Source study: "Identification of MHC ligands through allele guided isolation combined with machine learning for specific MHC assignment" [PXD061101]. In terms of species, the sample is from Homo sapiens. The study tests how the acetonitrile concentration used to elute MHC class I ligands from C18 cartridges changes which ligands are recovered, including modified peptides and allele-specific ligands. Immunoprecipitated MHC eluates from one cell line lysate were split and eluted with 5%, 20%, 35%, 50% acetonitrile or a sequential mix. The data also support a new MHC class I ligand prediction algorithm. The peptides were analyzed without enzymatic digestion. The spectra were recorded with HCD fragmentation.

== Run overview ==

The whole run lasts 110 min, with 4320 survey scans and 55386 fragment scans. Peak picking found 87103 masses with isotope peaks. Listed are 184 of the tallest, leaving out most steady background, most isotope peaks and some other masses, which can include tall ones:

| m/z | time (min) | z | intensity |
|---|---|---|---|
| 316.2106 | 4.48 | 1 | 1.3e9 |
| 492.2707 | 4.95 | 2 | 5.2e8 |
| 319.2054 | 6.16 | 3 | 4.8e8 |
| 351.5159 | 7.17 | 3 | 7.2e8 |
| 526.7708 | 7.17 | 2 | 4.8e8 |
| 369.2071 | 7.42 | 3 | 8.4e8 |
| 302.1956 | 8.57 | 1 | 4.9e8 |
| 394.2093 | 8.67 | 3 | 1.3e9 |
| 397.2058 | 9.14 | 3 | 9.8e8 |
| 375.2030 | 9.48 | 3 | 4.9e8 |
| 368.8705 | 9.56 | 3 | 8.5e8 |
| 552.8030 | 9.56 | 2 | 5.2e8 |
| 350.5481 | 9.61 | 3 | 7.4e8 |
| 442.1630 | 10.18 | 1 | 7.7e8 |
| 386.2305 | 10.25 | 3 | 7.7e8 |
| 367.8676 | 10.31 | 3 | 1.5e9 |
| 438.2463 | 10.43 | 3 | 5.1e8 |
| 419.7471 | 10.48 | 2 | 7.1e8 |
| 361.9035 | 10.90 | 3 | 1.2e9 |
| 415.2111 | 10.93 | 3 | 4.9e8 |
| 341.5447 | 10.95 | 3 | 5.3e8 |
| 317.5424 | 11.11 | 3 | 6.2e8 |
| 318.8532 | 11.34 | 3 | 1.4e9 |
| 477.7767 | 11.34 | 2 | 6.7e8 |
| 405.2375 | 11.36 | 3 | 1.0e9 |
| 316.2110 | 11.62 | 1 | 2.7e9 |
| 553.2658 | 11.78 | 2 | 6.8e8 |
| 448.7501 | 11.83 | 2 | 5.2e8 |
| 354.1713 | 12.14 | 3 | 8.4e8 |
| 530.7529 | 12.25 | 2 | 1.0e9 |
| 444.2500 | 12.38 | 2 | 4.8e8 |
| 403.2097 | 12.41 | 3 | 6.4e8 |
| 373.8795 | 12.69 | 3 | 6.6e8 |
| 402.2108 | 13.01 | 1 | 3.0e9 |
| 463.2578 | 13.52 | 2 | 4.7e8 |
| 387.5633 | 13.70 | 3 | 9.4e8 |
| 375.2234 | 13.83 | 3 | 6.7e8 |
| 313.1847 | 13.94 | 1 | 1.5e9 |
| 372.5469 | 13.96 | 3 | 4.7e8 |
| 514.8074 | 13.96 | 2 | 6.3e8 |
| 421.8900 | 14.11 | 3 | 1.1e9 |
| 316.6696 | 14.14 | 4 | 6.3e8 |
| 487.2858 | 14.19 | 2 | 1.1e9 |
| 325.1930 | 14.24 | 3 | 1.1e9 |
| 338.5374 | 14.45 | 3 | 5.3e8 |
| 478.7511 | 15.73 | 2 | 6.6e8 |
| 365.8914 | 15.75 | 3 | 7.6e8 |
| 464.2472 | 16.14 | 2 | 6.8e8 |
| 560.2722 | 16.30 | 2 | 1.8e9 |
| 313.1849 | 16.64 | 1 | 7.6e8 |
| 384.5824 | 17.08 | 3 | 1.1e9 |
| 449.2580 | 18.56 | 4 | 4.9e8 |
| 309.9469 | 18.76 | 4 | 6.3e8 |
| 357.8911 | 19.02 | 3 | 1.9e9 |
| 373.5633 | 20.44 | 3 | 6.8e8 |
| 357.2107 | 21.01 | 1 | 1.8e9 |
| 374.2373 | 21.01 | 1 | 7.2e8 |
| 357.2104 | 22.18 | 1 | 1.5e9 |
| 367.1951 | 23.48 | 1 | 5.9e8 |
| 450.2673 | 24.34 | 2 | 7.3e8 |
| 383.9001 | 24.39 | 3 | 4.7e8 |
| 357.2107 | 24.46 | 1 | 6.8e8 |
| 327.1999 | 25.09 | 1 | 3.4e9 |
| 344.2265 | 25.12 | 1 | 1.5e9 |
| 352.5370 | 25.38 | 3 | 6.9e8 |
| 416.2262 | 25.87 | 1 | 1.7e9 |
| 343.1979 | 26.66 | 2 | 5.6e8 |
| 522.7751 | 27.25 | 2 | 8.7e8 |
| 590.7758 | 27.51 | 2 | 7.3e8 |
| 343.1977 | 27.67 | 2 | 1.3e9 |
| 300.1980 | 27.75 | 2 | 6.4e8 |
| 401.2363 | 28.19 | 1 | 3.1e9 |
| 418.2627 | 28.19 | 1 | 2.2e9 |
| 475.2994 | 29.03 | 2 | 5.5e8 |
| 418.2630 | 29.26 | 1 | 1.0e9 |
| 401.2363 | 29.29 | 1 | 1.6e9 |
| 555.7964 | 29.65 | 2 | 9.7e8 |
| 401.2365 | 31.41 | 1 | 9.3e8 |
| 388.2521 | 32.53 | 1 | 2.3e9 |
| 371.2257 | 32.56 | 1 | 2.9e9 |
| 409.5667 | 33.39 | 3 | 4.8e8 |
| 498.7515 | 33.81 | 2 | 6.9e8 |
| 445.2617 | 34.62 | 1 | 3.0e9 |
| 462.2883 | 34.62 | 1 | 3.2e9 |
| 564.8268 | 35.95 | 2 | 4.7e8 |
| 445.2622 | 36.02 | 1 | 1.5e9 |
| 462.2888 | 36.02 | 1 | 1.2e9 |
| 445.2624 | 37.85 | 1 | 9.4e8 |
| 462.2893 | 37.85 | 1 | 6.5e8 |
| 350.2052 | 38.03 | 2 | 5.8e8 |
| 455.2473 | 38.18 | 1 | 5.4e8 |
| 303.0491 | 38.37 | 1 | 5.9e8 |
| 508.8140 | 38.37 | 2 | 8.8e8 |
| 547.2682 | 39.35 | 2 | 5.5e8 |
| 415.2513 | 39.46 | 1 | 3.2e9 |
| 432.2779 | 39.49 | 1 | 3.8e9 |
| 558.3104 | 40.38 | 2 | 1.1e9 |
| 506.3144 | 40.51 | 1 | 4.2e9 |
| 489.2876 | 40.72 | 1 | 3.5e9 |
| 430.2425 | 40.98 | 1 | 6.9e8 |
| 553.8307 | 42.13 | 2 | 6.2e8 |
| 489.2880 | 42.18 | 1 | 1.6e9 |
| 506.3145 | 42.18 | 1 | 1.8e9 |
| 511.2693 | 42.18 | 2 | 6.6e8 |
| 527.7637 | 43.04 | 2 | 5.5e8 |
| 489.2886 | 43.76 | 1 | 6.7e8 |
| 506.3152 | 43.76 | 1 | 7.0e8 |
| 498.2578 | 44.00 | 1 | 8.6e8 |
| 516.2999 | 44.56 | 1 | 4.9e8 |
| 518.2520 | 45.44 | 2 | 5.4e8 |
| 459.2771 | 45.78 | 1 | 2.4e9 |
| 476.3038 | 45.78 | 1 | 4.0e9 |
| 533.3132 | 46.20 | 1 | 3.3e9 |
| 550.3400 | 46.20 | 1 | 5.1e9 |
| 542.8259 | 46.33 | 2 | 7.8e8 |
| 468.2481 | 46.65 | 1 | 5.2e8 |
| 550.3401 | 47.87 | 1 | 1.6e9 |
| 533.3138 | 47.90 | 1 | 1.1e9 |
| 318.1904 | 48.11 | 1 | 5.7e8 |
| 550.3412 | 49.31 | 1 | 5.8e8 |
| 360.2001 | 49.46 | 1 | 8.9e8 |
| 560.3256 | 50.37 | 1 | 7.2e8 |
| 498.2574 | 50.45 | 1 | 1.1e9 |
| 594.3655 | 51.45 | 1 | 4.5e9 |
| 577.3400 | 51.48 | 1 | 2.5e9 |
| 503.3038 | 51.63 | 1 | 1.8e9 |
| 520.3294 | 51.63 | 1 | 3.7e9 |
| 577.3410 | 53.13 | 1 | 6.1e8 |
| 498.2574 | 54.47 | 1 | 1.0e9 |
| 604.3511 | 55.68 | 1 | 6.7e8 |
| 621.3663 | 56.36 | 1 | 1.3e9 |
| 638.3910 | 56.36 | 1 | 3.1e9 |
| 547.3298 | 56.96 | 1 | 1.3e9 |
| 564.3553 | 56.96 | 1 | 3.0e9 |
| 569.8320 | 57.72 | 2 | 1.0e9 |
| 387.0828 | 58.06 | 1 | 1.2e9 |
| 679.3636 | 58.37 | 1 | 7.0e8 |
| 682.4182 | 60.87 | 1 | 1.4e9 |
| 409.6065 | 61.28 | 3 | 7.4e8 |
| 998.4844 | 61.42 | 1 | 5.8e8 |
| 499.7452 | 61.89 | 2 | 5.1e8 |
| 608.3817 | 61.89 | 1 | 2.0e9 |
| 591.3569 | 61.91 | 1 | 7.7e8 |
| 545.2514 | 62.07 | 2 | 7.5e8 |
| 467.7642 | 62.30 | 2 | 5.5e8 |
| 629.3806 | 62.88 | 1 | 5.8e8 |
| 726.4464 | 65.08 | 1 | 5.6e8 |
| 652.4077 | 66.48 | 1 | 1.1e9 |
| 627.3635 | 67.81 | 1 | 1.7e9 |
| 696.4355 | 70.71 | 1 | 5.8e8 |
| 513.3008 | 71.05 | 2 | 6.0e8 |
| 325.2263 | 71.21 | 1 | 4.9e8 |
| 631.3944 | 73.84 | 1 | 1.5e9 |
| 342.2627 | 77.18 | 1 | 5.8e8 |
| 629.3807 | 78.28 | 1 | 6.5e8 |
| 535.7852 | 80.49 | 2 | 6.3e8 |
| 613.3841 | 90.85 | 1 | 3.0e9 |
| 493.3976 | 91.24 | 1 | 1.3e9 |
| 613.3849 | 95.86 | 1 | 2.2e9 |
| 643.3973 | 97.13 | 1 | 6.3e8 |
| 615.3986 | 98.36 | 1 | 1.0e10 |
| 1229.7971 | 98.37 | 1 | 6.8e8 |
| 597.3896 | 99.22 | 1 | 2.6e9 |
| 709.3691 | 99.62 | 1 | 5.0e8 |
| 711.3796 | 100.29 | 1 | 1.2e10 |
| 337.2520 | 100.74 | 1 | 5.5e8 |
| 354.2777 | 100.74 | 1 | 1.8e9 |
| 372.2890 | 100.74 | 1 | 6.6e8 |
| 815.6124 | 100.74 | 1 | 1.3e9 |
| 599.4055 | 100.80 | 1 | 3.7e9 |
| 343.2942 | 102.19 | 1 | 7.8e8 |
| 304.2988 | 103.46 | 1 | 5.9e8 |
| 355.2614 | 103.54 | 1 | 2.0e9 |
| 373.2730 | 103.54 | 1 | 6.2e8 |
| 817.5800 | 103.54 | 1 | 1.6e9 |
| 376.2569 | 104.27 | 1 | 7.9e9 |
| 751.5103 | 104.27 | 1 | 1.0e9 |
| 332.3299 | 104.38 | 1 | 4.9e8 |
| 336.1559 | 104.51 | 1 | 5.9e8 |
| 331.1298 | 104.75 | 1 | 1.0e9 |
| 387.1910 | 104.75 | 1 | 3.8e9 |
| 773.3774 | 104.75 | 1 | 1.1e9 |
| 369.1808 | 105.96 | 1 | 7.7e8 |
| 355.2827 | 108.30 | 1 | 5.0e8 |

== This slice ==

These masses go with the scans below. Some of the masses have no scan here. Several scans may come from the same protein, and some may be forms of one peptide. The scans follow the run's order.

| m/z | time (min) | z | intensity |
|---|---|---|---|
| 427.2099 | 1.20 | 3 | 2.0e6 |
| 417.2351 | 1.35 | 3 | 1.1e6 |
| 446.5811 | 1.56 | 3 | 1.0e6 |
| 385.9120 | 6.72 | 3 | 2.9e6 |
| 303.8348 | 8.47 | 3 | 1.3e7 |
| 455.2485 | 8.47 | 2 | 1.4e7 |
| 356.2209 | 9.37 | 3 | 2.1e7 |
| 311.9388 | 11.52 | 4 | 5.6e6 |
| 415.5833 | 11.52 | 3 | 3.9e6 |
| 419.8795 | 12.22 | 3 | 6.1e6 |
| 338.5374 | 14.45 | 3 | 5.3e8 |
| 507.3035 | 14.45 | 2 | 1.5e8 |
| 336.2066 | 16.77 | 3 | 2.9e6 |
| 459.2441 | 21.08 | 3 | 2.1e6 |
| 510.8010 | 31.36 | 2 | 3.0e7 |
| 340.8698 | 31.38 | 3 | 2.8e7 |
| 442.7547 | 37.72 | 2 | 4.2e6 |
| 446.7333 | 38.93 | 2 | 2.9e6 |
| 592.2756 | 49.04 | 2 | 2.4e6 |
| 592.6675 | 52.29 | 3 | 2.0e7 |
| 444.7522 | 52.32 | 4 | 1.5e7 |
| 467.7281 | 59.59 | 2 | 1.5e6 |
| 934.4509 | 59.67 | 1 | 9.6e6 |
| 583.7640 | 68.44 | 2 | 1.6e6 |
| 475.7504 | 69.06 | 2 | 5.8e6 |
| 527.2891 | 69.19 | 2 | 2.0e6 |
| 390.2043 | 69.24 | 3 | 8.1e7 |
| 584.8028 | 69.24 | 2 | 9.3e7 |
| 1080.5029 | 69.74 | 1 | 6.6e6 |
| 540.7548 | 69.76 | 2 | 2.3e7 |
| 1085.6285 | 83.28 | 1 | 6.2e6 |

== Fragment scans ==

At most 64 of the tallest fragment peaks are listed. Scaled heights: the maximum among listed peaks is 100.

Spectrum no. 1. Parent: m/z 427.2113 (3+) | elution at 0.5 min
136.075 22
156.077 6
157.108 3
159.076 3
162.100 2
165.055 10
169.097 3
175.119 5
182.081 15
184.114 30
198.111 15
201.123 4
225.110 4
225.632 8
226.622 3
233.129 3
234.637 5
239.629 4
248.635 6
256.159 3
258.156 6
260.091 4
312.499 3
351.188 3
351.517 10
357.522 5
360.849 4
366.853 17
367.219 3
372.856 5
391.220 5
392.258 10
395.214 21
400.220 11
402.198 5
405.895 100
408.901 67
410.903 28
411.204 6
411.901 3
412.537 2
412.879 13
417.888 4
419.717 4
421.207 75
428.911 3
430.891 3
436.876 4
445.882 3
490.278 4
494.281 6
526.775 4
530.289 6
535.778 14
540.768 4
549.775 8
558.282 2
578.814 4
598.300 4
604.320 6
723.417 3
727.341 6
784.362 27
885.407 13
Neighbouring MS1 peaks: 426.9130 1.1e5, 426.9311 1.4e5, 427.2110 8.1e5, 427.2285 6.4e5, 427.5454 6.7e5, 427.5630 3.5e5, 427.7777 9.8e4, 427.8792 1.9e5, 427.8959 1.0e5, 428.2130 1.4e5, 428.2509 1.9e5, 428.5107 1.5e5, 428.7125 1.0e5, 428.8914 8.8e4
Fragment matches: 182.081 y1, 598.300 y4, 727.341 y5, 784.362 y6, 885.407 y7, 258.156 b2, 395.214 b3, 198.111 b3++, 248.635 b4++, 419.717 b7++, 549.775 b9++, 239.629 b4-H2O++, 411.204 b7-NH3++, 540.768 b9-H2O++, 367.219 a3, 421.207 precursor-H2O+++, 136.075 immonium Y
Hits:
1. RTHTGERPYY	99%
From: Zinc finger protein 143 (ZNF143, P52747)

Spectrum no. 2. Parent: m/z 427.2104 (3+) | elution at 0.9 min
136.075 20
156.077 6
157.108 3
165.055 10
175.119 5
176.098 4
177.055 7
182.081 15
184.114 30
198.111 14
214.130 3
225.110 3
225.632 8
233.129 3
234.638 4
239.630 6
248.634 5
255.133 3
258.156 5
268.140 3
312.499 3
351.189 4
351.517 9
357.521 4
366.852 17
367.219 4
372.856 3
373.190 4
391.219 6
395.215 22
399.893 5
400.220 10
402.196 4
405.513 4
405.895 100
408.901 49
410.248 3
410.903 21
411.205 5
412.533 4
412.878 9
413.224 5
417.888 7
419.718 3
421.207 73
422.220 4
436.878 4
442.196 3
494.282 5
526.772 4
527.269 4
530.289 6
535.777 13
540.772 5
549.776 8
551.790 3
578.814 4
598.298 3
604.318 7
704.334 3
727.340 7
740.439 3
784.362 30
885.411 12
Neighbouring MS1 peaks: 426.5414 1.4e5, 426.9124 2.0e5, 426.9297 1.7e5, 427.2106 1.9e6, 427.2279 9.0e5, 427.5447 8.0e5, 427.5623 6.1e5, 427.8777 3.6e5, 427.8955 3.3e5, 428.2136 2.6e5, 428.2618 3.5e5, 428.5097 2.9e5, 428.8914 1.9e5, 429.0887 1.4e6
Same precursor as scan 1 and at about the same time. Shared peaks include that scan's b4++, b7++, b9++, y1, y4, y5, y6 and y7.
Fragment matches: 182.081 y1, 442.196 y3, 598.298 y4, 727.340 y5, 784.362 y6, 885.411 y7, 258.156 b2, 395.215 b3, 198.111 b3++, 248.634 b4++, 419.718 b7++, 549.776 b9++, 239.630 b4-H2O++, 268.140 b5-H2O++, 411.205 b7-NH3++, 540.772 b9-H2O++, 367.219 a3, 421.207 precursor-H2O+++, 136.075 immonium Y
Hits:
1. RTHTGERPYY	99%
From: Zinc finger protein 143 (ZNF143, P52747)

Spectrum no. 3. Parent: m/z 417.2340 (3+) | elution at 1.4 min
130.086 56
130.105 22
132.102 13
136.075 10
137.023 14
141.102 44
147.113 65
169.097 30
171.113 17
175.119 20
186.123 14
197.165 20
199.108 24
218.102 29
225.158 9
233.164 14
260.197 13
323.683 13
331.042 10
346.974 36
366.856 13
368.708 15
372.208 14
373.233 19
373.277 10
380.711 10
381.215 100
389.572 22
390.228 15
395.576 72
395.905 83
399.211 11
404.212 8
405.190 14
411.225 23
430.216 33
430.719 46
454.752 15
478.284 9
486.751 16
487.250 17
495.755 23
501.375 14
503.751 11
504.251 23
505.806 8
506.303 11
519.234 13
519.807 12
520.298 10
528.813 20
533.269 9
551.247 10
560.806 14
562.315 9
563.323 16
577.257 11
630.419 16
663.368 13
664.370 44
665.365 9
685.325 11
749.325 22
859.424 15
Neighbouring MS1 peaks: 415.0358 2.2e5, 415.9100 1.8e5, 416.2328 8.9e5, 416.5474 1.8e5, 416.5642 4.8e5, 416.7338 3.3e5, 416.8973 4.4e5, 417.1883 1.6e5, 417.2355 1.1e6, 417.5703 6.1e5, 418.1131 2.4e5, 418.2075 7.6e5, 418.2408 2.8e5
Fragment matches: 147.113 y1, 260.197 y2, 373.277 y3, 501.375 y4, 630.419 y5, 405.190 b3, 519.234 b4, 749.325 b6, 495.755 b8++, 130.086 y1-NH3, 685.325 b6-CH4SO, 486.751 b8-H2O++, 395.905 precursor-CH4SO+++, 487.250 b8-H2O++ 13C
Hits:
1. RTM(ox)NTEKLLK	99%
From: Phosphatidylinositol-binding clathrin assembly protein (PICALM, Q13492)

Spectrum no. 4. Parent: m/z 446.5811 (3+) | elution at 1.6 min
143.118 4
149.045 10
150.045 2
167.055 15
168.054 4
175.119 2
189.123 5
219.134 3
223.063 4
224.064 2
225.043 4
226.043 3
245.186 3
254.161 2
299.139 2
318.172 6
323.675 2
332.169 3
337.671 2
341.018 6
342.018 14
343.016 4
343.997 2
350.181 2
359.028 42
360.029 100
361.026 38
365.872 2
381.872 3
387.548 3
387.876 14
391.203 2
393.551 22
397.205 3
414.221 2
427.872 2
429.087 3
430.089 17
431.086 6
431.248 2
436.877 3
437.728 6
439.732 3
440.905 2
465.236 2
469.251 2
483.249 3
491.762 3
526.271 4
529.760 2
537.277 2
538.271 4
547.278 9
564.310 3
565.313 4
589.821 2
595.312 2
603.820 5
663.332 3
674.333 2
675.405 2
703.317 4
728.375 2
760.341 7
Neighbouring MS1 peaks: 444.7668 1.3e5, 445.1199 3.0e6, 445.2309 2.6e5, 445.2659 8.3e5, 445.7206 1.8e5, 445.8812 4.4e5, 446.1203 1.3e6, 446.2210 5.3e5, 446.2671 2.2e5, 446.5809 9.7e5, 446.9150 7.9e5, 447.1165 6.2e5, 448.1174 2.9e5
Fragment matches: 245.186 y2, 675.405 y6, 254.161 b2, 469.251 b4, 526.271 b5, 663.332 b6, 332.169 b6++, 439.732 b8++, 483.249 b9++, 547.278 b10++, 603.820 b11++, 538.271 b10-H2O++, 595.312 b11-NH3++, 440.905 precursor-NH3+++
Hits:
1. RPSQGHSKSQLL	90%
From: YLP motif-containing protein 1 (YLPM1, P49750)

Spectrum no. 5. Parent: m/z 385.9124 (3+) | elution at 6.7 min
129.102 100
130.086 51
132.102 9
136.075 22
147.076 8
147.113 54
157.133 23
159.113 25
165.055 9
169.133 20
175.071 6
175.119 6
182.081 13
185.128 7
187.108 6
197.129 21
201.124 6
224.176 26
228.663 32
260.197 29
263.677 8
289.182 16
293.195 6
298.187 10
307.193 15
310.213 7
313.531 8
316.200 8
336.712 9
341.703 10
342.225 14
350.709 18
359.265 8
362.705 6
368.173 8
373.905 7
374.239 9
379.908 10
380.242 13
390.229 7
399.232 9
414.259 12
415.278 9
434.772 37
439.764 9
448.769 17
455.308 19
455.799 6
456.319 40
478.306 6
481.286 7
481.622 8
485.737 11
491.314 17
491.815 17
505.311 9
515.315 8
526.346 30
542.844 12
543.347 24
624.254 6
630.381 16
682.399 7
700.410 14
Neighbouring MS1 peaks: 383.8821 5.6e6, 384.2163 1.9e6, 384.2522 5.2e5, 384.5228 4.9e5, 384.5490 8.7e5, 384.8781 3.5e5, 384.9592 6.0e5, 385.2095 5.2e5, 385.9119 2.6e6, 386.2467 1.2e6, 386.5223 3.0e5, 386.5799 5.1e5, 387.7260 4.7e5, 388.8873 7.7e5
Fragment matches: 147.113 y1, 260.197 y2, 359.265 y3, 456.319 y4, 228.663 y4++, 543.347 y5, 630.381 y6, 542.844 y10++, 185.128 b2, 526.346 b5, 263.677 b5++, 307.193 b6++, 700.410 b7, 350.709 b7++, 399.232 b8++, 448.769 b9++, 505.311 b10++, 129.102 y1-H2O, 130.086 y1-NH3, 298.187 b6-H2O++, 682.399 b7-H2O, 341.703 b7-H2O++, 390.229 b8-H2O++, 439.764 b9-H2O++, 157.133 a2, 379.908 precursor-H2O+++, 147.076 SS-CO internal, 169.133 PV-CO internal, 175.071 SS internal, 197.129 PV internal, 310.213 PVL internal, 342.225 RGK internal, 455.308 LRGK internal, 380.242 precursor-H2O+++ 13C
Hits:
1. ALRGKSSPVLK	99%
From: Zinc finger CCCH domain-containing protein 3 (ZC3H3, Q8IXZ2)

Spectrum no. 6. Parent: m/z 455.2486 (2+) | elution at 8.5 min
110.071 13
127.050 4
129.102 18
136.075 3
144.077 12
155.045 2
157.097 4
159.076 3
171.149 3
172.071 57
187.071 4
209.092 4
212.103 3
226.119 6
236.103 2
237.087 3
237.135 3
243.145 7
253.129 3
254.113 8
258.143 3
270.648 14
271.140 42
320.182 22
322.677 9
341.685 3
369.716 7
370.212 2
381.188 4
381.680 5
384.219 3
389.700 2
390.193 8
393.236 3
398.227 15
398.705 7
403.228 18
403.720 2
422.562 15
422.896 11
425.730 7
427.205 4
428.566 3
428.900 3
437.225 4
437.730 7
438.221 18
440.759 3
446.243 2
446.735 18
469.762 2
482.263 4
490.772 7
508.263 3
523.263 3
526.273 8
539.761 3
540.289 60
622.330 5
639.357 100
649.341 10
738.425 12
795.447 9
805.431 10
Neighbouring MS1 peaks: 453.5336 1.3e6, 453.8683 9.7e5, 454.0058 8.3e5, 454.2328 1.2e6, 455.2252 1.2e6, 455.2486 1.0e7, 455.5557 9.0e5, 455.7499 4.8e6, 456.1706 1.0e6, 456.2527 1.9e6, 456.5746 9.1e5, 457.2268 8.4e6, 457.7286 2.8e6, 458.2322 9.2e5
Fragment matches: 403.228 y3, 540.289 y4, 270.648 y4++, 639.357 y5, 320.182 y5++, 738.425 y6, 369.716 y6++, 795.447 y7, 398.227 y7++, 172.071 b2, 271.140 b3, 370.212 b4, 389.700 b7++, 523.263 y4-NH3, 622.330 y5-NH3, 155.045 b2-NH3, 253.129 b3-H2O, 254.113 b3-NH3, 381.188 b7-NH3++, 144.077 a2, 243.145 a3, 446.243 precursor-H2O++, 446.735 precursor-NH3++, 129.102 GV-CO internal, 157.097 GV internal, 237.135 VH internal, 393.236 VHR internal, 508.263 VHRD internal, 110.071 immonium H
Hits:
1. NGVVHRDL	99%
From: NUAK family SNF1-like kinase 1 (NUAK1, O60285)

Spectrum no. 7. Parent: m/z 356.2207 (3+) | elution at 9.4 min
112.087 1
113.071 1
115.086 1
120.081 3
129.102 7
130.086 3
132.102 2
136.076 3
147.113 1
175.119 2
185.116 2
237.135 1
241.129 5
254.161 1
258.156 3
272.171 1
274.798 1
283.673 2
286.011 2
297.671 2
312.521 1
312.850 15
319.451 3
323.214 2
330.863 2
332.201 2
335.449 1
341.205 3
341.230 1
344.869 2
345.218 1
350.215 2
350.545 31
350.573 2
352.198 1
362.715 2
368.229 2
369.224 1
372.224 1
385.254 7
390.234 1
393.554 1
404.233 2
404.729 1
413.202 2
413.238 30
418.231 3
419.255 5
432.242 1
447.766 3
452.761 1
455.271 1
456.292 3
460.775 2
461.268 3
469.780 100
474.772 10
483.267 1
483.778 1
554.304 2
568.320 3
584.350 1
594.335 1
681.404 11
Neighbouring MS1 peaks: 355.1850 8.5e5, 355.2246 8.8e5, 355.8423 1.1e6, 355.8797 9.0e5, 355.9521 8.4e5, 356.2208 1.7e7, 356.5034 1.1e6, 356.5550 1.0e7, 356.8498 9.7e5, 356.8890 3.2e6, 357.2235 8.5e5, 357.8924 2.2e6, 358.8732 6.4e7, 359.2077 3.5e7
Fragment matches: 132.102 y1, 385.254 y3, 456.292 y4, 584.350 y5, 681.404 y6, 341.205 y6++, 419.255 y7++, 469.780 y8++, 368.229 y3-NH3, 460.775 y8-H2O++, 461.268 y8-NH3++, 369.224 b3-NH3, 185.116 b3-NH3++, 594.335 b5-NH3, 297.671 b5-NH3++, 350.215 precursor-H2O+++, 350.545 precursor-NH3+++, 254.161 RP internal, 258.156 TR internal, 483.267 TRPQ internal, 112.087 immonium R-NH3
Hits:
1. KTRPQAPRL	99%
From: Endoplasmic reticulum junction formation protein lunapark (LNPK, Q9C0E8)

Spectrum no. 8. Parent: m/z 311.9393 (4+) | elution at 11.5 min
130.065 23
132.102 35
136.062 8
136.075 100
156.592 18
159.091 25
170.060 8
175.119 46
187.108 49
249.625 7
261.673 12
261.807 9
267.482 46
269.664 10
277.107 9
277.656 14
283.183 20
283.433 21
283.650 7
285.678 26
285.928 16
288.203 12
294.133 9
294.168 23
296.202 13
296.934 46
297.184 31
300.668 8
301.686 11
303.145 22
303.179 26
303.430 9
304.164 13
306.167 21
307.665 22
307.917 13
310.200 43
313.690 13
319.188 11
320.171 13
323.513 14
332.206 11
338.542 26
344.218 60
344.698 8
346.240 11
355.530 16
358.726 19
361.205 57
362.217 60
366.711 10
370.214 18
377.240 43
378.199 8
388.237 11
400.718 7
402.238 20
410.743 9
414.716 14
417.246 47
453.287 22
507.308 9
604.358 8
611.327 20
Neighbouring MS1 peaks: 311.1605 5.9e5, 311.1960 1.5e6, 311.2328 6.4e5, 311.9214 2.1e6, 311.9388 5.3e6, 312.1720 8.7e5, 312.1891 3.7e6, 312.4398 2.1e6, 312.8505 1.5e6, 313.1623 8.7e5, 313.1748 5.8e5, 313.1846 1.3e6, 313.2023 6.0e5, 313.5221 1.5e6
Fragment matches: 175.119 y1, 156.592 y2++, 388.237 y6++, 344.218 y8+++, 377.240 y9+++, 283.183 y9++++, 313.690 b5++, 362.217 b6++, 410.743 b7++, 294.168 y2-H2O, 507.308 y8-NH3++, 187.108 a2, 283.433 y9++++ 13C
Hits:
1. DVVRRPPIHR	99%
From: A-kinase anchor protein 13 (AKAP13, Q12802)

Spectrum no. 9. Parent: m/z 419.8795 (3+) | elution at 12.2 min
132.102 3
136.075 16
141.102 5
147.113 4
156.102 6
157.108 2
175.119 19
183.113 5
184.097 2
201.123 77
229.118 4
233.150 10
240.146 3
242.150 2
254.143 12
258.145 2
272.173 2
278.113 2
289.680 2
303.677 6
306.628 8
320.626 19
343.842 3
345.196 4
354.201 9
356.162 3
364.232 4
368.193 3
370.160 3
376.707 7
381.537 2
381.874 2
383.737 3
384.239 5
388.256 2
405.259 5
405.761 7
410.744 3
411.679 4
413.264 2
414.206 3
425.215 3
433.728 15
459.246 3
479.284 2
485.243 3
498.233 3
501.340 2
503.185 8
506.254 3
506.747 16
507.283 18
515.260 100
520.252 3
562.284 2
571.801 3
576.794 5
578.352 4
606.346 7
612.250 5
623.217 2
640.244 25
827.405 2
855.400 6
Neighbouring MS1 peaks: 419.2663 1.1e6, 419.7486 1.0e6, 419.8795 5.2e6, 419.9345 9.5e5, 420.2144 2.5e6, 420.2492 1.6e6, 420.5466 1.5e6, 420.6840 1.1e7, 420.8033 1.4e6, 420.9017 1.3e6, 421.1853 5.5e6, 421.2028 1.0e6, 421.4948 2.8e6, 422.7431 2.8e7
Fragment matches: 175.119 y1, 459.246 y3, 376.707 y5++, 433.728 y6++, 515.260 y7++, 343.842 y7+++, 571.801 y8++, 381.537 y8+++, 229.118 b2, 157.108 y1-H2O, 368.193 y5-NH3++, 425.215 y6-NH3++, 506.747 y7-NH3++, 201.123 a2, 414.206 precursor-NH3+++, 278.113 YN internal, 136.075 immonium Y, 381.874 y8+++ 13C
Hits:
1. DIYNHRFHR	99%
From: Ubiquitin carboxyl-terminal hydrolase 15 (USP15, Q9Y4E8)

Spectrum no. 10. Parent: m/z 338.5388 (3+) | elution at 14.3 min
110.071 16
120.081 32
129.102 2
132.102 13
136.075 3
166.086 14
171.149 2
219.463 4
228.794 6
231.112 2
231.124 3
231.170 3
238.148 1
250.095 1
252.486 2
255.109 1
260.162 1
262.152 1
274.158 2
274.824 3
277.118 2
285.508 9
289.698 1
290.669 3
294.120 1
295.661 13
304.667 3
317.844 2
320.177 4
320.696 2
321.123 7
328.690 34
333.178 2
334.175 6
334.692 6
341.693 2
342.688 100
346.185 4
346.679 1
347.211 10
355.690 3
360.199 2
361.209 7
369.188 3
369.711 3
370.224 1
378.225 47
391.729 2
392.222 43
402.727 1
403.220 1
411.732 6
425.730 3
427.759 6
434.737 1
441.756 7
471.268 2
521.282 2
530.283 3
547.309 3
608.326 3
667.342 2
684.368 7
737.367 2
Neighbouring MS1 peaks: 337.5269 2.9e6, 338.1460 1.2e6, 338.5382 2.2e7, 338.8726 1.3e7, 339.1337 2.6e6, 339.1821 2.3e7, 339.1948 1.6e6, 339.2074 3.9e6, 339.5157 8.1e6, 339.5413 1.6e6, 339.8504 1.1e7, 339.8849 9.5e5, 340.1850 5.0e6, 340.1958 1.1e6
Fragment matches: 132.102 y1, 231.170 y2, 547.309 b4, 274.158 b4++, 684.368 b5, 342.688 b5++, 392.222 b6++, 441.756 b7++, 530.283 b4-NH3, 667.342 b5-NH3, 334.175 b5-NH3++, 110.071 immonium H, 136.075 immonium Y
Hits:
1. RRYAHVVL	99%
From: Small ribosomal subunit protein uS13 (RPS18, P62269)

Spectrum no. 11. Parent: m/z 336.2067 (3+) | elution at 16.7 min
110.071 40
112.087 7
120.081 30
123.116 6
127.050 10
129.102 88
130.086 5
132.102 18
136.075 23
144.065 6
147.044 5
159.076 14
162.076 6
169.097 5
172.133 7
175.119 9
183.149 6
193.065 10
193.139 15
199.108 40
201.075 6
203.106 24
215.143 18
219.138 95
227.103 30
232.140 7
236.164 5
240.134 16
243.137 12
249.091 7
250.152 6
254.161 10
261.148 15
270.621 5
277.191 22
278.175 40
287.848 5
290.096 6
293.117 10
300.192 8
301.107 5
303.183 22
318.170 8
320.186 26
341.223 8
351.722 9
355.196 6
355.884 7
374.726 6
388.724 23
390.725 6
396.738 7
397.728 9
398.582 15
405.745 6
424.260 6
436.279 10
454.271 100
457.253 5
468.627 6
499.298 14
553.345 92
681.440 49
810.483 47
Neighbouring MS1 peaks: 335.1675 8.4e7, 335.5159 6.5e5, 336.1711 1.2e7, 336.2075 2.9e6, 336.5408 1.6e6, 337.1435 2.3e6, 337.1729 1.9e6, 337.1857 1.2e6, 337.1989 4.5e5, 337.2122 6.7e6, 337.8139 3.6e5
Fragment matches: 132.102 y1, 300.192 y3, 553.345 y5, 681.440 y6, 341.223 y6++, 810.483 y7, 405.745 y7++, 303.183 y8+++, 396.738 y7-H2O++, 355.196 PEK internal, 112.087 immonium R-NH3
Hits:
1. VPEKPRPAL	99%
From: YLP motif-containing protein 1 (YLPM1, P49750)

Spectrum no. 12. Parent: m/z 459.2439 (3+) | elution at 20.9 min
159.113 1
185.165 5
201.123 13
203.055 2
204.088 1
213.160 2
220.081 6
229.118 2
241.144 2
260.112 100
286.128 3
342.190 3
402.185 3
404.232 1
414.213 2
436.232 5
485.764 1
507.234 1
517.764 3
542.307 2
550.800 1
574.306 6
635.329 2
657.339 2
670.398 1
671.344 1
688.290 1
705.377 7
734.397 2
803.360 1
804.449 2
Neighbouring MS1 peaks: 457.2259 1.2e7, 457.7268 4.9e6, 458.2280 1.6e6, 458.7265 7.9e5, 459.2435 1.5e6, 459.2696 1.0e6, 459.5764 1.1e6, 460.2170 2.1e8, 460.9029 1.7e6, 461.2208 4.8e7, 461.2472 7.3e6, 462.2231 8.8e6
Fragment matches: 507.234 y4, 635.329 y5, 734.397 y6, 436.232 y7++, 517.764 y8++, 574.306 y9++, 229.118 b2, 670.398 y6-CH4SO, 404.232 y7-CH4SO++, 485.764 y8-CH4SO++, 542.307 y9-CH4SO++, 201.123 a2
Hits:
1. DILYHVKGM(ox)QR	99%
From: Rho GTPase-activating protein 7 (DLC1, Q96QB1)

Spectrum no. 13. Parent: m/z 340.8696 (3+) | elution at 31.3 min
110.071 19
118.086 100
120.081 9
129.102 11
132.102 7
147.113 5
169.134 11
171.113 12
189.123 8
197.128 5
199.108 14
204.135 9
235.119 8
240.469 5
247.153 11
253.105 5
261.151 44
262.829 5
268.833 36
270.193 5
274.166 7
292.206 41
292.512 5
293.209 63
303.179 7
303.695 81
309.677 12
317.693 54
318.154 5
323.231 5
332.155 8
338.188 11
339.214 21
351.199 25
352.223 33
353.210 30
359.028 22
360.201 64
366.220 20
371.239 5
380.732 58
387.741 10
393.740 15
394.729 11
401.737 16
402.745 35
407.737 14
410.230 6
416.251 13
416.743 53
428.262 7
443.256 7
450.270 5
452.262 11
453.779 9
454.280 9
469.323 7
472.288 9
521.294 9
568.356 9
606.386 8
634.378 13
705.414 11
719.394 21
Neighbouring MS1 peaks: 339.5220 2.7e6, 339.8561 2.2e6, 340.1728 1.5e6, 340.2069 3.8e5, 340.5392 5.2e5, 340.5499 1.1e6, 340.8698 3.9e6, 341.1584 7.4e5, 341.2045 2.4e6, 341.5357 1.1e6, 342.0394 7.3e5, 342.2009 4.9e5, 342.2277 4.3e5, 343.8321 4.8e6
Fragment matches: 118.086 y1, 189.123 y2, 416.251 y4, 199.108 b2, 303.179 b5++, 719.394 b6, 360.201 b6++, 416.743 b7++, 452.262 b8++, 318.154 b3-H2O, 351.199 b6-H2O++, 407.737 b7-H2O++, 443.256 b8-H2O++, 171.113 a2, 521.294 HLRN internal, 110.071 immonium H
Hits:
1. TPHLRNLAV	99%
From: Proteasome assembly chaperone 4 (PSMG4, Q5JS54)

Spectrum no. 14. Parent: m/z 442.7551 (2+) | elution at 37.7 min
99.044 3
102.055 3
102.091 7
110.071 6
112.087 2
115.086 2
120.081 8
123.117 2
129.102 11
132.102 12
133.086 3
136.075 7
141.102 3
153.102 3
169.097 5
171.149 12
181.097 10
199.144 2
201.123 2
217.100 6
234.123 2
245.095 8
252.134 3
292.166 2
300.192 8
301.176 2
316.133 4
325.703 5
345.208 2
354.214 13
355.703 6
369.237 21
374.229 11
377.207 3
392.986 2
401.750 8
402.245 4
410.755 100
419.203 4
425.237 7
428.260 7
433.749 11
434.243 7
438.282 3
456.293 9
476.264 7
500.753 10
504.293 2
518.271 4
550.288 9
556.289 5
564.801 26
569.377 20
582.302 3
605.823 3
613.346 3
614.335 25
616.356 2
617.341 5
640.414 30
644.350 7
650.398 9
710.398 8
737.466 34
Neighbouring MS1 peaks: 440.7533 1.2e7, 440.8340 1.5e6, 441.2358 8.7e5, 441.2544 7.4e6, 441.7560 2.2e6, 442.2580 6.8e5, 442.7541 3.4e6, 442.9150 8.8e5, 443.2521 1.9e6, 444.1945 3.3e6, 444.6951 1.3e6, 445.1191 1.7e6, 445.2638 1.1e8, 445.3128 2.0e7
Fragment matches: 132.102 y1, 300.192 y3, 456.293 y4, 569.377 y5, 640.414 y6, 737.466 y7, 369.237 y7++, 245.095 b2, 316.133 b3, 377.207 b7++, 438.282 y4-H2O, 181.097 b2-CH4SO, 252.134 b3-CH4SO, 217.100 a2, 410.755 precursor-CH4SO++, 433.749 precursor-H2O++, 434.243 precursor-NH3++, 112.087 immonium R-NH3
Hits:
1. M(ox)PALRPAL	99%
From: Neurogenic locus notch homolog protein 2 (NOTCH2, Q04721) (or a close relative)

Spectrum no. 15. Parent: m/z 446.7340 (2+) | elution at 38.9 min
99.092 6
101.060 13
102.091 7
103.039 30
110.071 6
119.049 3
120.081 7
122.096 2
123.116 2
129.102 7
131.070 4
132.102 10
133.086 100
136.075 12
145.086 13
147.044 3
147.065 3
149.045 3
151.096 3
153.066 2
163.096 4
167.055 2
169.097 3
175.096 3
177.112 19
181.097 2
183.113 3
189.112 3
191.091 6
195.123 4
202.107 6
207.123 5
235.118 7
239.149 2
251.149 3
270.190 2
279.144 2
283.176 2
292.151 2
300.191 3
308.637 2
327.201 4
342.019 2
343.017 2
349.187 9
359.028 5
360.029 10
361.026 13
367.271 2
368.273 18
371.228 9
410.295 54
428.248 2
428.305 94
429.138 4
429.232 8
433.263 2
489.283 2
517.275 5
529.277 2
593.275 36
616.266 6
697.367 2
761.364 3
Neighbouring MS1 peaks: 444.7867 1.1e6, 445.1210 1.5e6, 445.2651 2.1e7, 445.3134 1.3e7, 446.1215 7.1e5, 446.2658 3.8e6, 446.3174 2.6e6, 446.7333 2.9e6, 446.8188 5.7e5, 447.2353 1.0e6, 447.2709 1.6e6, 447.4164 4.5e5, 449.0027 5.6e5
Fragment matches: 132.102 y1, 300.191 y3, 593.275 b6, 761.364 b8, 181.097 b2-CH4SO, 529.277 b6-CH4SO, 697.367 b8-CH4SO
Hits:
1. M(ox)PPPPGPAL	65%
2. anything else	35%
From: YLP motif-containing protein 1 (YLPM1, P49750), if the peptide is right

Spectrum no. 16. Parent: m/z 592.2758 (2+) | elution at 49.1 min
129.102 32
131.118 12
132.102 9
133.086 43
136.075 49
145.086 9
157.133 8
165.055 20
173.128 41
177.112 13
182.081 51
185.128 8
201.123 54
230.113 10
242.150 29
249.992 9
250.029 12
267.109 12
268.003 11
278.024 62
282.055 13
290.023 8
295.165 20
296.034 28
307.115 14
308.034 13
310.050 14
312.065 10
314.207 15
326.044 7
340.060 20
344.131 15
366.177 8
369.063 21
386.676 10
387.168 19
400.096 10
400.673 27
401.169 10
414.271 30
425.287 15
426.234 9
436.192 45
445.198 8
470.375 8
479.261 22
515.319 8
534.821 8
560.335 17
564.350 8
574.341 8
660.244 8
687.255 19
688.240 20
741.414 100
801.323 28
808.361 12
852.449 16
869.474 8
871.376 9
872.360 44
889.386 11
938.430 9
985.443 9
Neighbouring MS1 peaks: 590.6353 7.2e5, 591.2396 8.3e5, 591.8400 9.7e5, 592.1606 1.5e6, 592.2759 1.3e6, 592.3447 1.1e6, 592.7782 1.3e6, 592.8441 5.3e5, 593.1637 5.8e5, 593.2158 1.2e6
Fragment matches: 182.081 y1, 295.165 y2, 889.386 b7, 445.198 b7++, 687.255 b5-H2O, 688.240 b5-NH3, 344.131 b5-H2O++, 801.323 b6-NH3, 400.673 b6-H2O++, 401.169 b6-NH3++, 871.376 b7-H2O, 872.360 b7-NH3, 436.192 b7-H2O++, 985.443 b8-NH3, 230.113 a2, 136.075 immonium Y
Hits:
1. QEYM(ox)HLALY	90%
From: Clustered mitochondria protein homolog (CLUH, O75153)

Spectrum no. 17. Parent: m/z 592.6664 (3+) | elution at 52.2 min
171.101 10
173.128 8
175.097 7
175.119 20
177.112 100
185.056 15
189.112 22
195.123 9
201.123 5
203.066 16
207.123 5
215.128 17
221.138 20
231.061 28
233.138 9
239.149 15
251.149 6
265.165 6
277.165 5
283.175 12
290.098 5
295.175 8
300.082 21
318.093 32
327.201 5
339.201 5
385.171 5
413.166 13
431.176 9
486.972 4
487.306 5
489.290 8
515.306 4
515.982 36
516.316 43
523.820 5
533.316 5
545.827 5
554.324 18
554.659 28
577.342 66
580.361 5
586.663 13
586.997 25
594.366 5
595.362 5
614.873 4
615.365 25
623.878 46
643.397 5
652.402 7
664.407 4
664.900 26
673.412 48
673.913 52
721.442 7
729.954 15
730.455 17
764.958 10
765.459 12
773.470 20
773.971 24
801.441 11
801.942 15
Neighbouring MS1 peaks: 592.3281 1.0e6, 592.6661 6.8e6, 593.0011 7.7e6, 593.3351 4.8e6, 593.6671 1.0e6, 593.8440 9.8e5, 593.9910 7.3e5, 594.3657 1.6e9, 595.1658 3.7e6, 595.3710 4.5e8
Fragment matches: 175.119 y1, 523.820 y8++, 580.361 y9++, 623.878 y10++, 673.412 y11++, 729.954 y12++, 486.972 y12+++, 773.470 y13++, 515.982 y13+++, 554.324 y14+++, 231.061 b2, 318.093 b3, 431.176 b4, 801.441 b14++, 515.306 y8-NH3++, 614.873 y10-H2O++, 615.365 y10-NH3++, 664.407 y11-H2O++, 664.900 y11-NH3++, 721.442 y12-NH3++, 764.958 y13-NH3++, 300.082 b3-H2O, 413.166 b4-H2O, 203.066 a2, 290.098 a3, 586.663 precursor-H2O+++, 586.997 precursor-NH3+++, 487.306 y12+++ 13C, 516.316 y13+++ 13C, 554.659 y14+++ 13C, 673.913 y11++ 13C, 730.455 y12++ 13C, 765.459 y13-NH3++ 13C, 773.971 y13++ 13C, 801.942 b14++ 13C
Hits:
1. DDSLVSIFGNRRLKR	99%
From: Peroxiredoxin-5, mitochondrial (PRDX5, P30044)

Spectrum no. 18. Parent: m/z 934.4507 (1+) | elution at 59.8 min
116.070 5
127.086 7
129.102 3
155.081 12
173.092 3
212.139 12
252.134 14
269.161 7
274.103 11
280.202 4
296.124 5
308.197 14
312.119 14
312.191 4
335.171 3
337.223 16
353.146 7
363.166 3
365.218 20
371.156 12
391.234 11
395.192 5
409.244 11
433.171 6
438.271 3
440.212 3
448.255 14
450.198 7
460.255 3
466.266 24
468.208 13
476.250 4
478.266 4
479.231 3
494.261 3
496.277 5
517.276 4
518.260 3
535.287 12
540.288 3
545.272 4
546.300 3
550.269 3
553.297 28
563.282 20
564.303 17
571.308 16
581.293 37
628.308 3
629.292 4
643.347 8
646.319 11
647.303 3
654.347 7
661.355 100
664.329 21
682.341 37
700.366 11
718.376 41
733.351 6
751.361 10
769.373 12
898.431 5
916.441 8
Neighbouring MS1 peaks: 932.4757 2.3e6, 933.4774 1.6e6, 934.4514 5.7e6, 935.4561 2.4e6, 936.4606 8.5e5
Fragment matches: 564.303 y5, 661.355 y6, 718.376 y7, 274.103 b3, 371.156 b4, 468.208 b5, 581.293 b6, 682.341 b7, 769.373 b8, 643.347 y6-H2O, 700.366 y7-H2O, 353.146 b4-H2O, 450.198 b5-H2O, 563.282 b6-H2O, 664.329 b7-H2O, 751.361 b8-H2O, 440.212 a5, 553.297 a6, 654.347 a7, 916.441 precursor-H2O, 127.086 GP-CO internal, 155.081 GP internal, 252.134 GPP internal, 308.197 PPL internal, 312.191 PLT internal, 365.218 GPPL internal, 409.244 PPLT internal, 496.277 PPLTS internal
Hits:
1. SEGPPLTSF	99%
From: E3 ubiquitin-protein ligase UBR5 (UBR5, O95071)

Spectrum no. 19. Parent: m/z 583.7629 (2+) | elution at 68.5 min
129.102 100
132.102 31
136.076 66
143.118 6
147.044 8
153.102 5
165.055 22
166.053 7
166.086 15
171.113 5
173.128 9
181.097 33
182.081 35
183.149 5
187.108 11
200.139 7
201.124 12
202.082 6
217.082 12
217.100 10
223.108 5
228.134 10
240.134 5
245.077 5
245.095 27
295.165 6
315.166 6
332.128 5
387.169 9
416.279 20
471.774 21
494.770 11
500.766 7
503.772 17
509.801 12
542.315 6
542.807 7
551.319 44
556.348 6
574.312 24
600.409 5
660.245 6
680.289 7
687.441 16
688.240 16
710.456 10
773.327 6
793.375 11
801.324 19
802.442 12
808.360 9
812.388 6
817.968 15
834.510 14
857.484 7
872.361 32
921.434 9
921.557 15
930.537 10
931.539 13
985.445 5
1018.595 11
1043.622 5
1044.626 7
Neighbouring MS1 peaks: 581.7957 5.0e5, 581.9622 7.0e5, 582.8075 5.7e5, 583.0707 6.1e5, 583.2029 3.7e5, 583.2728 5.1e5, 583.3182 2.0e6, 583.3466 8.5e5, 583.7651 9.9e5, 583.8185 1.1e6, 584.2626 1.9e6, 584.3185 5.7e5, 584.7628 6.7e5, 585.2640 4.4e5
Compared with scan 16, the neutral mass is about 17.03 Da lighter. Recurring here: that scan's y1 and y2. Moved by the same mass: that scan's b7 to 872.361.
Fragment matches: 182.081 y1, 295.165 y2, 688.240 b5, 801.324 b6, 872.361 b7, 985.445 b8, 808.360 b7-CH4SO, 660.245 a5, 773.327 a6, 136.076 immonium Y
Hits:
1. (pyro)-QEYM(ox)HLALY	98%
From: Clustered mitochondria protein homolog (CLUH, O75153)

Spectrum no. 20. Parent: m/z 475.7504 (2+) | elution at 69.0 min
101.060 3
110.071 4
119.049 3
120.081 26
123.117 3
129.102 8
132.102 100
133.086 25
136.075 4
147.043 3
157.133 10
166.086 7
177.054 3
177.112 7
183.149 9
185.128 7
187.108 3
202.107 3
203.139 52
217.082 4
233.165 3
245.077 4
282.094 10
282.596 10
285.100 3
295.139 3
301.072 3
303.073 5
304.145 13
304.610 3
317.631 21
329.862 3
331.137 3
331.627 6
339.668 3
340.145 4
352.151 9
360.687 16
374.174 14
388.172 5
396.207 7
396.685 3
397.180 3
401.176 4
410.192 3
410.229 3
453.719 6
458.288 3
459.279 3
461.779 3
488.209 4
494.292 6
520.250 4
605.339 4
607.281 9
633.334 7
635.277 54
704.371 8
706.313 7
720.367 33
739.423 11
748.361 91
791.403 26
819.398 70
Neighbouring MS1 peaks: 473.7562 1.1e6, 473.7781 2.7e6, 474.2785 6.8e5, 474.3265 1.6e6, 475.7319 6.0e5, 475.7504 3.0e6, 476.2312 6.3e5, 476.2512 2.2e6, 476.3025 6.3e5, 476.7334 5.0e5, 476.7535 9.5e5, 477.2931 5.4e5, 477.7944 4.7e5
Fragment matches: 132.102 y1, 203.139 y2, 245.077 b2, 401.176 b3, 488.209 b4, 635.277 b5, 748.361 b6, 819.398 b7, 185.128 y2-H2O, 217.082 a2, 607.281 a5, 720.367 a6, 791.403 a7, 520.250 ERSF internal, 120.081 immonium F
Hits:
1. DERSFLAL	90%
From: Ubiquitin carboxyl-terminal hydrolase 15 (USP15, Q9Y4E8)

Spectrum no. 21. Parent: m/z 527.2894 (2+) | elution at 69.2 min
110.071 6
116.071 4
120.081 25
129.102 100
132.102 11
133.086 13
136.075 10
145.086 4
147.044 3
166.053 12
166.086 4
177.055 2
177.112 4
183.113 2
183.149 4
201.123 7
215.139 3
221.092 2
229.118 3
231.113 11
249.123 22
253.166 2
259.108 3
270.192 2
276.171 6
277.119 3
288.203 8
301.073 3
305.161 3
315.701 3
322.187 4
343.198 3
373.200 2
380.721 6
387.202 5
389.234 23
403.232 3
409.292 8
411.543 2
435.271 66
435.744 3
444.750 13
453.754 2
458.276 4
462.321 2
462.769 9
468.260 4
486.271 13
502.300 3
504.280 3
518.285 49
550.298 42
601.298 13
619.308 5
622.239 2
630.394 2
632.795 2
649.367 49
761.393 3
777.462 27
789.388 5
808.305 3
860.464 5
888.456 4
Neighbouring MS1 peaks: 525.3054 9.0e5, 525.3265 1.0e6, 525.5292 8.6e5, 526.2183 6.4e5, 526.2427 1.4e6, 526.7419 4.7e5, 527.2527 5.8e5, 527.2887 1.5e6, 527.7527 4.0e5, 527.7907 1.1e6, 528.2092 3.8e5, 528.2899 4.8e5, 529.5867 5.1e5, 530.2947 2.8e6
Fragment matches: 166.086 y1, 322.187 y2, 435.271 y3, 550.298 y4, 649.367 y5, 777.462 y6, 389.234 y6++, 462.769 y7++, 277.119 b2, 504.280 b4, 619.308 b5, 444.750 b7++, 305.161 y2-NH3, 380.721 y6-NH3++, 259.108 b2-H2O, 387.202 b3-H2O, 486.271 b4-H2O, 601.298 b5-H2O, 435.744 b7-H2O++, 249.123 a2, 518.285 precursor-H2O++, 201.123 DI-CO internal, 229.118 DI internal, 270.192 IR internal, 276.171 FK internal, 343.198 KVD internal, 120.081 immonium F
Hits:
1. EFKVDIRF	99%
From: Vigilin (HDLBP, Q00341)

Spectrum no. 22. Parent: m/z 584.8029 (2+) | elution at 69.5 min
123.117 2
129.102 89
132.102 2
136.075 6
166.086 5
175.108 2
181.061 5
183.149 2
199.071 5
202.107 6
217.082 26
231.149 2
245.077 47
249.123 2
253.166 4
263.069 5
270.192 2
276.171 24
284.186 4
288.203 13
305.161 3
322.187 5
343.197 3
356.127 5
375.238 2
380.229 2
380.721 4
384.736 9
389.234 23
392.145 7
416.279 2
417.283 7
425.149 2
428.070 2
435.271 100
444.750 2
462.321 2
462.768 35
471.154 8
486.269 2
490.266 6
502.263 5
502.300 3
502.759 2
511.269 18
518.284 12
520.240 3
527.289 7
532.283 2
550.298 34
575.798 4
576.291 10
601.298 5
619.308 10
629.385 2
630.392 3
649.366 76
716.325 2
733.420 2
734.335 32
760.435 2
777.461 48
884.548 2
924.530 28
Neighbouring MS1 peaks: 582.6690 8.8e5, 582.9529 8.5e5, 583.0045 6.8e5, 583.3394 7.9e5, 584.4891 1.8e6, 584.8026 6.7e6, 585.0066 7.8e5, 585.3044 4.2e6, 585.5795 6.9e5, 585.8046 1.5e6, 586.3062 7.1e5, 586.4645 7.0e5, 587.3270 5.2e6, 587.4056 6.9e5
Compared with scan 21, this peptide measures about 115.03 Da heavier. The peaks in common include that scan's y1, y2, y3, y4, y5, y6, y6++ and y7++. Shifted by that mass, divided by the ion's charge: that scan's b2 to 392.145 (b3 here), b4 to 619.308 (b5 here), b5 to 734.335 (b6 here), b7++ to 502.263 (b8++ here).
Fragment matches: 166.086 y1, 322.187 y2, 435.271 y3, 550.298 y4, 649.366 y5, 777.461 y6, 389.234 y6++, 924.530 y7, 462.768 y7++, 527.289 y8++, 245.077 b2, 392.145 b3, 520.240 b4, 619.308 b5, 734.335 b6, 502.263 b8++, 305.161 y2-NH3, 532.283 y4-H2O, 760.435 y6-NH3, 380.229 y6-H2O++, 380.721 y6-NH3++, 518.284 y8-H2O++, 601.298 b5-H2O, 716.325 b6-H2O, 217.082 a2, 575.798 precursor-H2O++, 576.291 precursor-NH3++, 270.192 IR internal, 276.171 FK internal, 343.197 KVD internal, 375.238 FKV internal, 490.266 FKVD internal
Hits:
1. DEFKVDIRF	99%
From: Vigilin (HDLBP, Q00341)

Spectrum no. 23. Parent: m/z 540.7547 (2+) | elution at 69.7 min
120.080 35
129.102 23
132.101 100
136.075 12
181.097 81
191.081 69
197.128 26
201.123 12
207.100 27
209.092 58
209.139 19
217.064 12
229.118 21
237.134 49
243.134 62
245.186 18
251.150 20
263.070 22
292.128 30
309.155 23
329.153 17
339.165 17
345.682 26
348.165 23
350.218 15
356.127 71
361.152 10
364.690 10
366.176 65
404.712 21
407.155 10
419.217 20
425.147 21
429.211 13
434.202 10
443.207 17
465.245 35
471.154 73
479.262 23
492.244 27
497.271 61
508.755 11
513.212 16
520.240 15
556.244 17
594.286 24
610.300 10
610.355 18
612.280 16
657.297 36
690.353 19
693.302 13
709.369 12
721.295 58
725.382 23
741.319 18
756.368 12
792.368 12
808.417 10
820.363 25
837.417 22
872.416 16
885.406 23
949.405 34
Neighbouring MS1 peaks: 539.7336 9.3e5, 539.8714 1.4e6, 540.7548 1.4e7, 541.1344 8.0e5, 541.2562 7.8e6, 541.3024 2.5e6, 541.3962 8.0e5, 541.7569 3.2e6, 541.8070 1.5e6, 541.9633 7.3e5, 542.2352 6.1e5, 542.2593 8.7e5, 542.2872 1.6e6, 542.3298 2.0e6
Fragment matches: 132.101 y1, 497.271 y4, 610.355 y5, 725.382 y6, 872.416 y7, 209.092 b2, 356.127 b3, 471.154 b4, 721.295 b6, 361.152 b6++, 820.363 b7, 949.405 b8, 243.134 y2-H2O, 479.262 y4-H2O, 808.417 y7-CH4SO, 191.081 b2-H2O, 292.128 b3-CH4SO, 407.155 b4-CH4SO, 520.240 b5-CH4SO, 657.297 b6-CH4SO, 756.368 b7-CH4SO, 885.406 b8-CH4SO, 181.097 a2, 693.302 a6, 792.368 a7, 508.755 precursor-CH4SO++, 201.123 DI-CO internal, 209.139 HV-CO internal, 229.118 DI internal, 237.134 HV internal, 251.150 IH internal, 263.070 M(ox)D internal, 350.218 IHV internal, 366.176 DIH internal, 465.245 DIHV internal, 513.212 M(ox)DIH internal
Hits:
1. (pyro)-QPM(ox)DIHVEL	99%
From: Intermembrane lipid transfer protein VPS13C (VPS13C, Q709C8)

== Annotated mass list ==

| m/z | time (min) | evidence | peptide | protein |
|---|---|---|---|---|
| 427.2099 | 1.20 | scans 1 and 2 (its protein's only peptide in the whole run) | RTHTGERPYY | ZNF143 (rests on one peptide) |
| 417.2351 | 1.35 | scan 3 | RTM(ox)NTEKLLK | PICALM |
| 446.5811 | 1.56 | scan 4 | RPSQGHSKSQLL | YLPM1 |
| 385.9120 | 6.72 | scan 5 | ALRGKSSPVLK | ZC3H3 |
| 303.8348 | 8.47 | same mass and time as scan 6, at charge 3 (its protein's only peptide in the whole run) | NGVVHRDL | NUAK1 (rests on one peptide) |
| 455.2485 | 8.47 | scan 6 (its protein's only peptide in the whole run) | NGVVHRDL | NUAK1 (rests on one peptide) |
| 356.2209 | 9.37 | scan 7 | KTRPQAPRL | LNPK |
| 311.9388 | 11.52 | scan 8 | DVVRRPPIHR | AKAP13 |
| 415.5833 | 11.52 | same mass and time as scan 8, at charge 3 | DVVRRPPIHR | AKAP13 |
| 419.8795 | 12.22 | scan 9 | DIYNHRFHR | USP15 |
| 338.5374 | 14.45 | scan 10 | RRYAHVVL | RPS18 |
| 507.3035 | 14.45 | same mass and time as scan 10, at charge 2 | RRYAHVVL | RPS18 |
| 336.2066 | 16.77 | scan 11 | VPEKPRPAL | YLPM1 |
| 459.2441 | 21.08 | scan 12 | DILYHVKGM(ox)QR | DLC1 |
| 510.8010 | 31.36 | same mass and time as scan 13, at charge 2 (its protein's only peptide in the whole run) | TPHLRNLAV | PSMG4 (rests on one peptide) |
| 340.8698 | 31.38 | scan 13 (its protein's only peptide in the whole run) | TPHLRNLAV | PSMG4 (rests on one peptide) |
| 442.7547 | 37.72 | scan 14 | M(ox)PALRPAL | NOTCH2 (or a close relative) |
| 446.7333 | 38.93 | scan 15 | M(ox)PPPPGPAL (uncertain) | YLPM1, if the peptide is right |
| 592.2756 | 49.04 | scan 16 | QEYM(ox)HLALY | CLUH |
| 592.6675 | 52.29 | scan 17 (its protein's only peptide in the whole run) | DDSLVSIFGNRRLKR | PRDX5 (rests on one peptide) |
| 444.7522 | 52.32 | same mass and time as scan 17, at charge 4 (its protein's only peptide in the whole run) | DDSLVSIFGNRRLKR | PRDX5 (rests on one peptide) |
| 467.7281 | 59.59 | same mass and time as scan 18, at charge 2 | SEGPPLTSF | UBR5 |
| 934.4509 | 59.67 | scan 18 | SEGPPLTSF | UBR5 |
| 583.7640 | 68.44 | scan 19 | (pyro)-QEYM(ox)HLALY | CLUH |
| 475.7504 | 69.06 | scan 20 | DERSFLAL | USP15 |
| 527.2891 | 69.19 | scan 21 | EFKVDIRF | HDLBP |
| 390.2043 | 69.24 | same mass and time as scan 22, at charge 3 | DEFKVDIRF | HDLBP |
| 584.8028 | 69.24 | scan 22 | DEFKVDIRF | HDLBP |
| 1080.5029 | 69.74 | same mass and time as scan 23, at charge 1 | (pyro)-QPM(ox)DIHVEL | VPS13C |
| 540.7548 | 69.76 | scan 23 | (pyro)-QPM(ox)DIHVEL | VPS13C |
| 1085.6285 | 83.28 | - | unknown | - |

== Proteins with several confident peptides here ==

- Scans 4 and 11: 2 peptides of YLP motif-containing protein 1 (YLPM1, P49750). These scans cover residues 234-245 and 662-670 of its 2146 residues. Scan 15 may belong here too.
- Scans 9 and 20: 2 peptides of Ubiquitin carboxyl-terminal hydrolase 15 (USP15, Q9Y4E8). These scans cover residues 524-532 and 744-751 of its 981 residues.
- Scans 21 and 22: 2 peptides of Vigilin (HDLBP, Q00341). These scans cover residues 1155-1163 of its 1268 residues.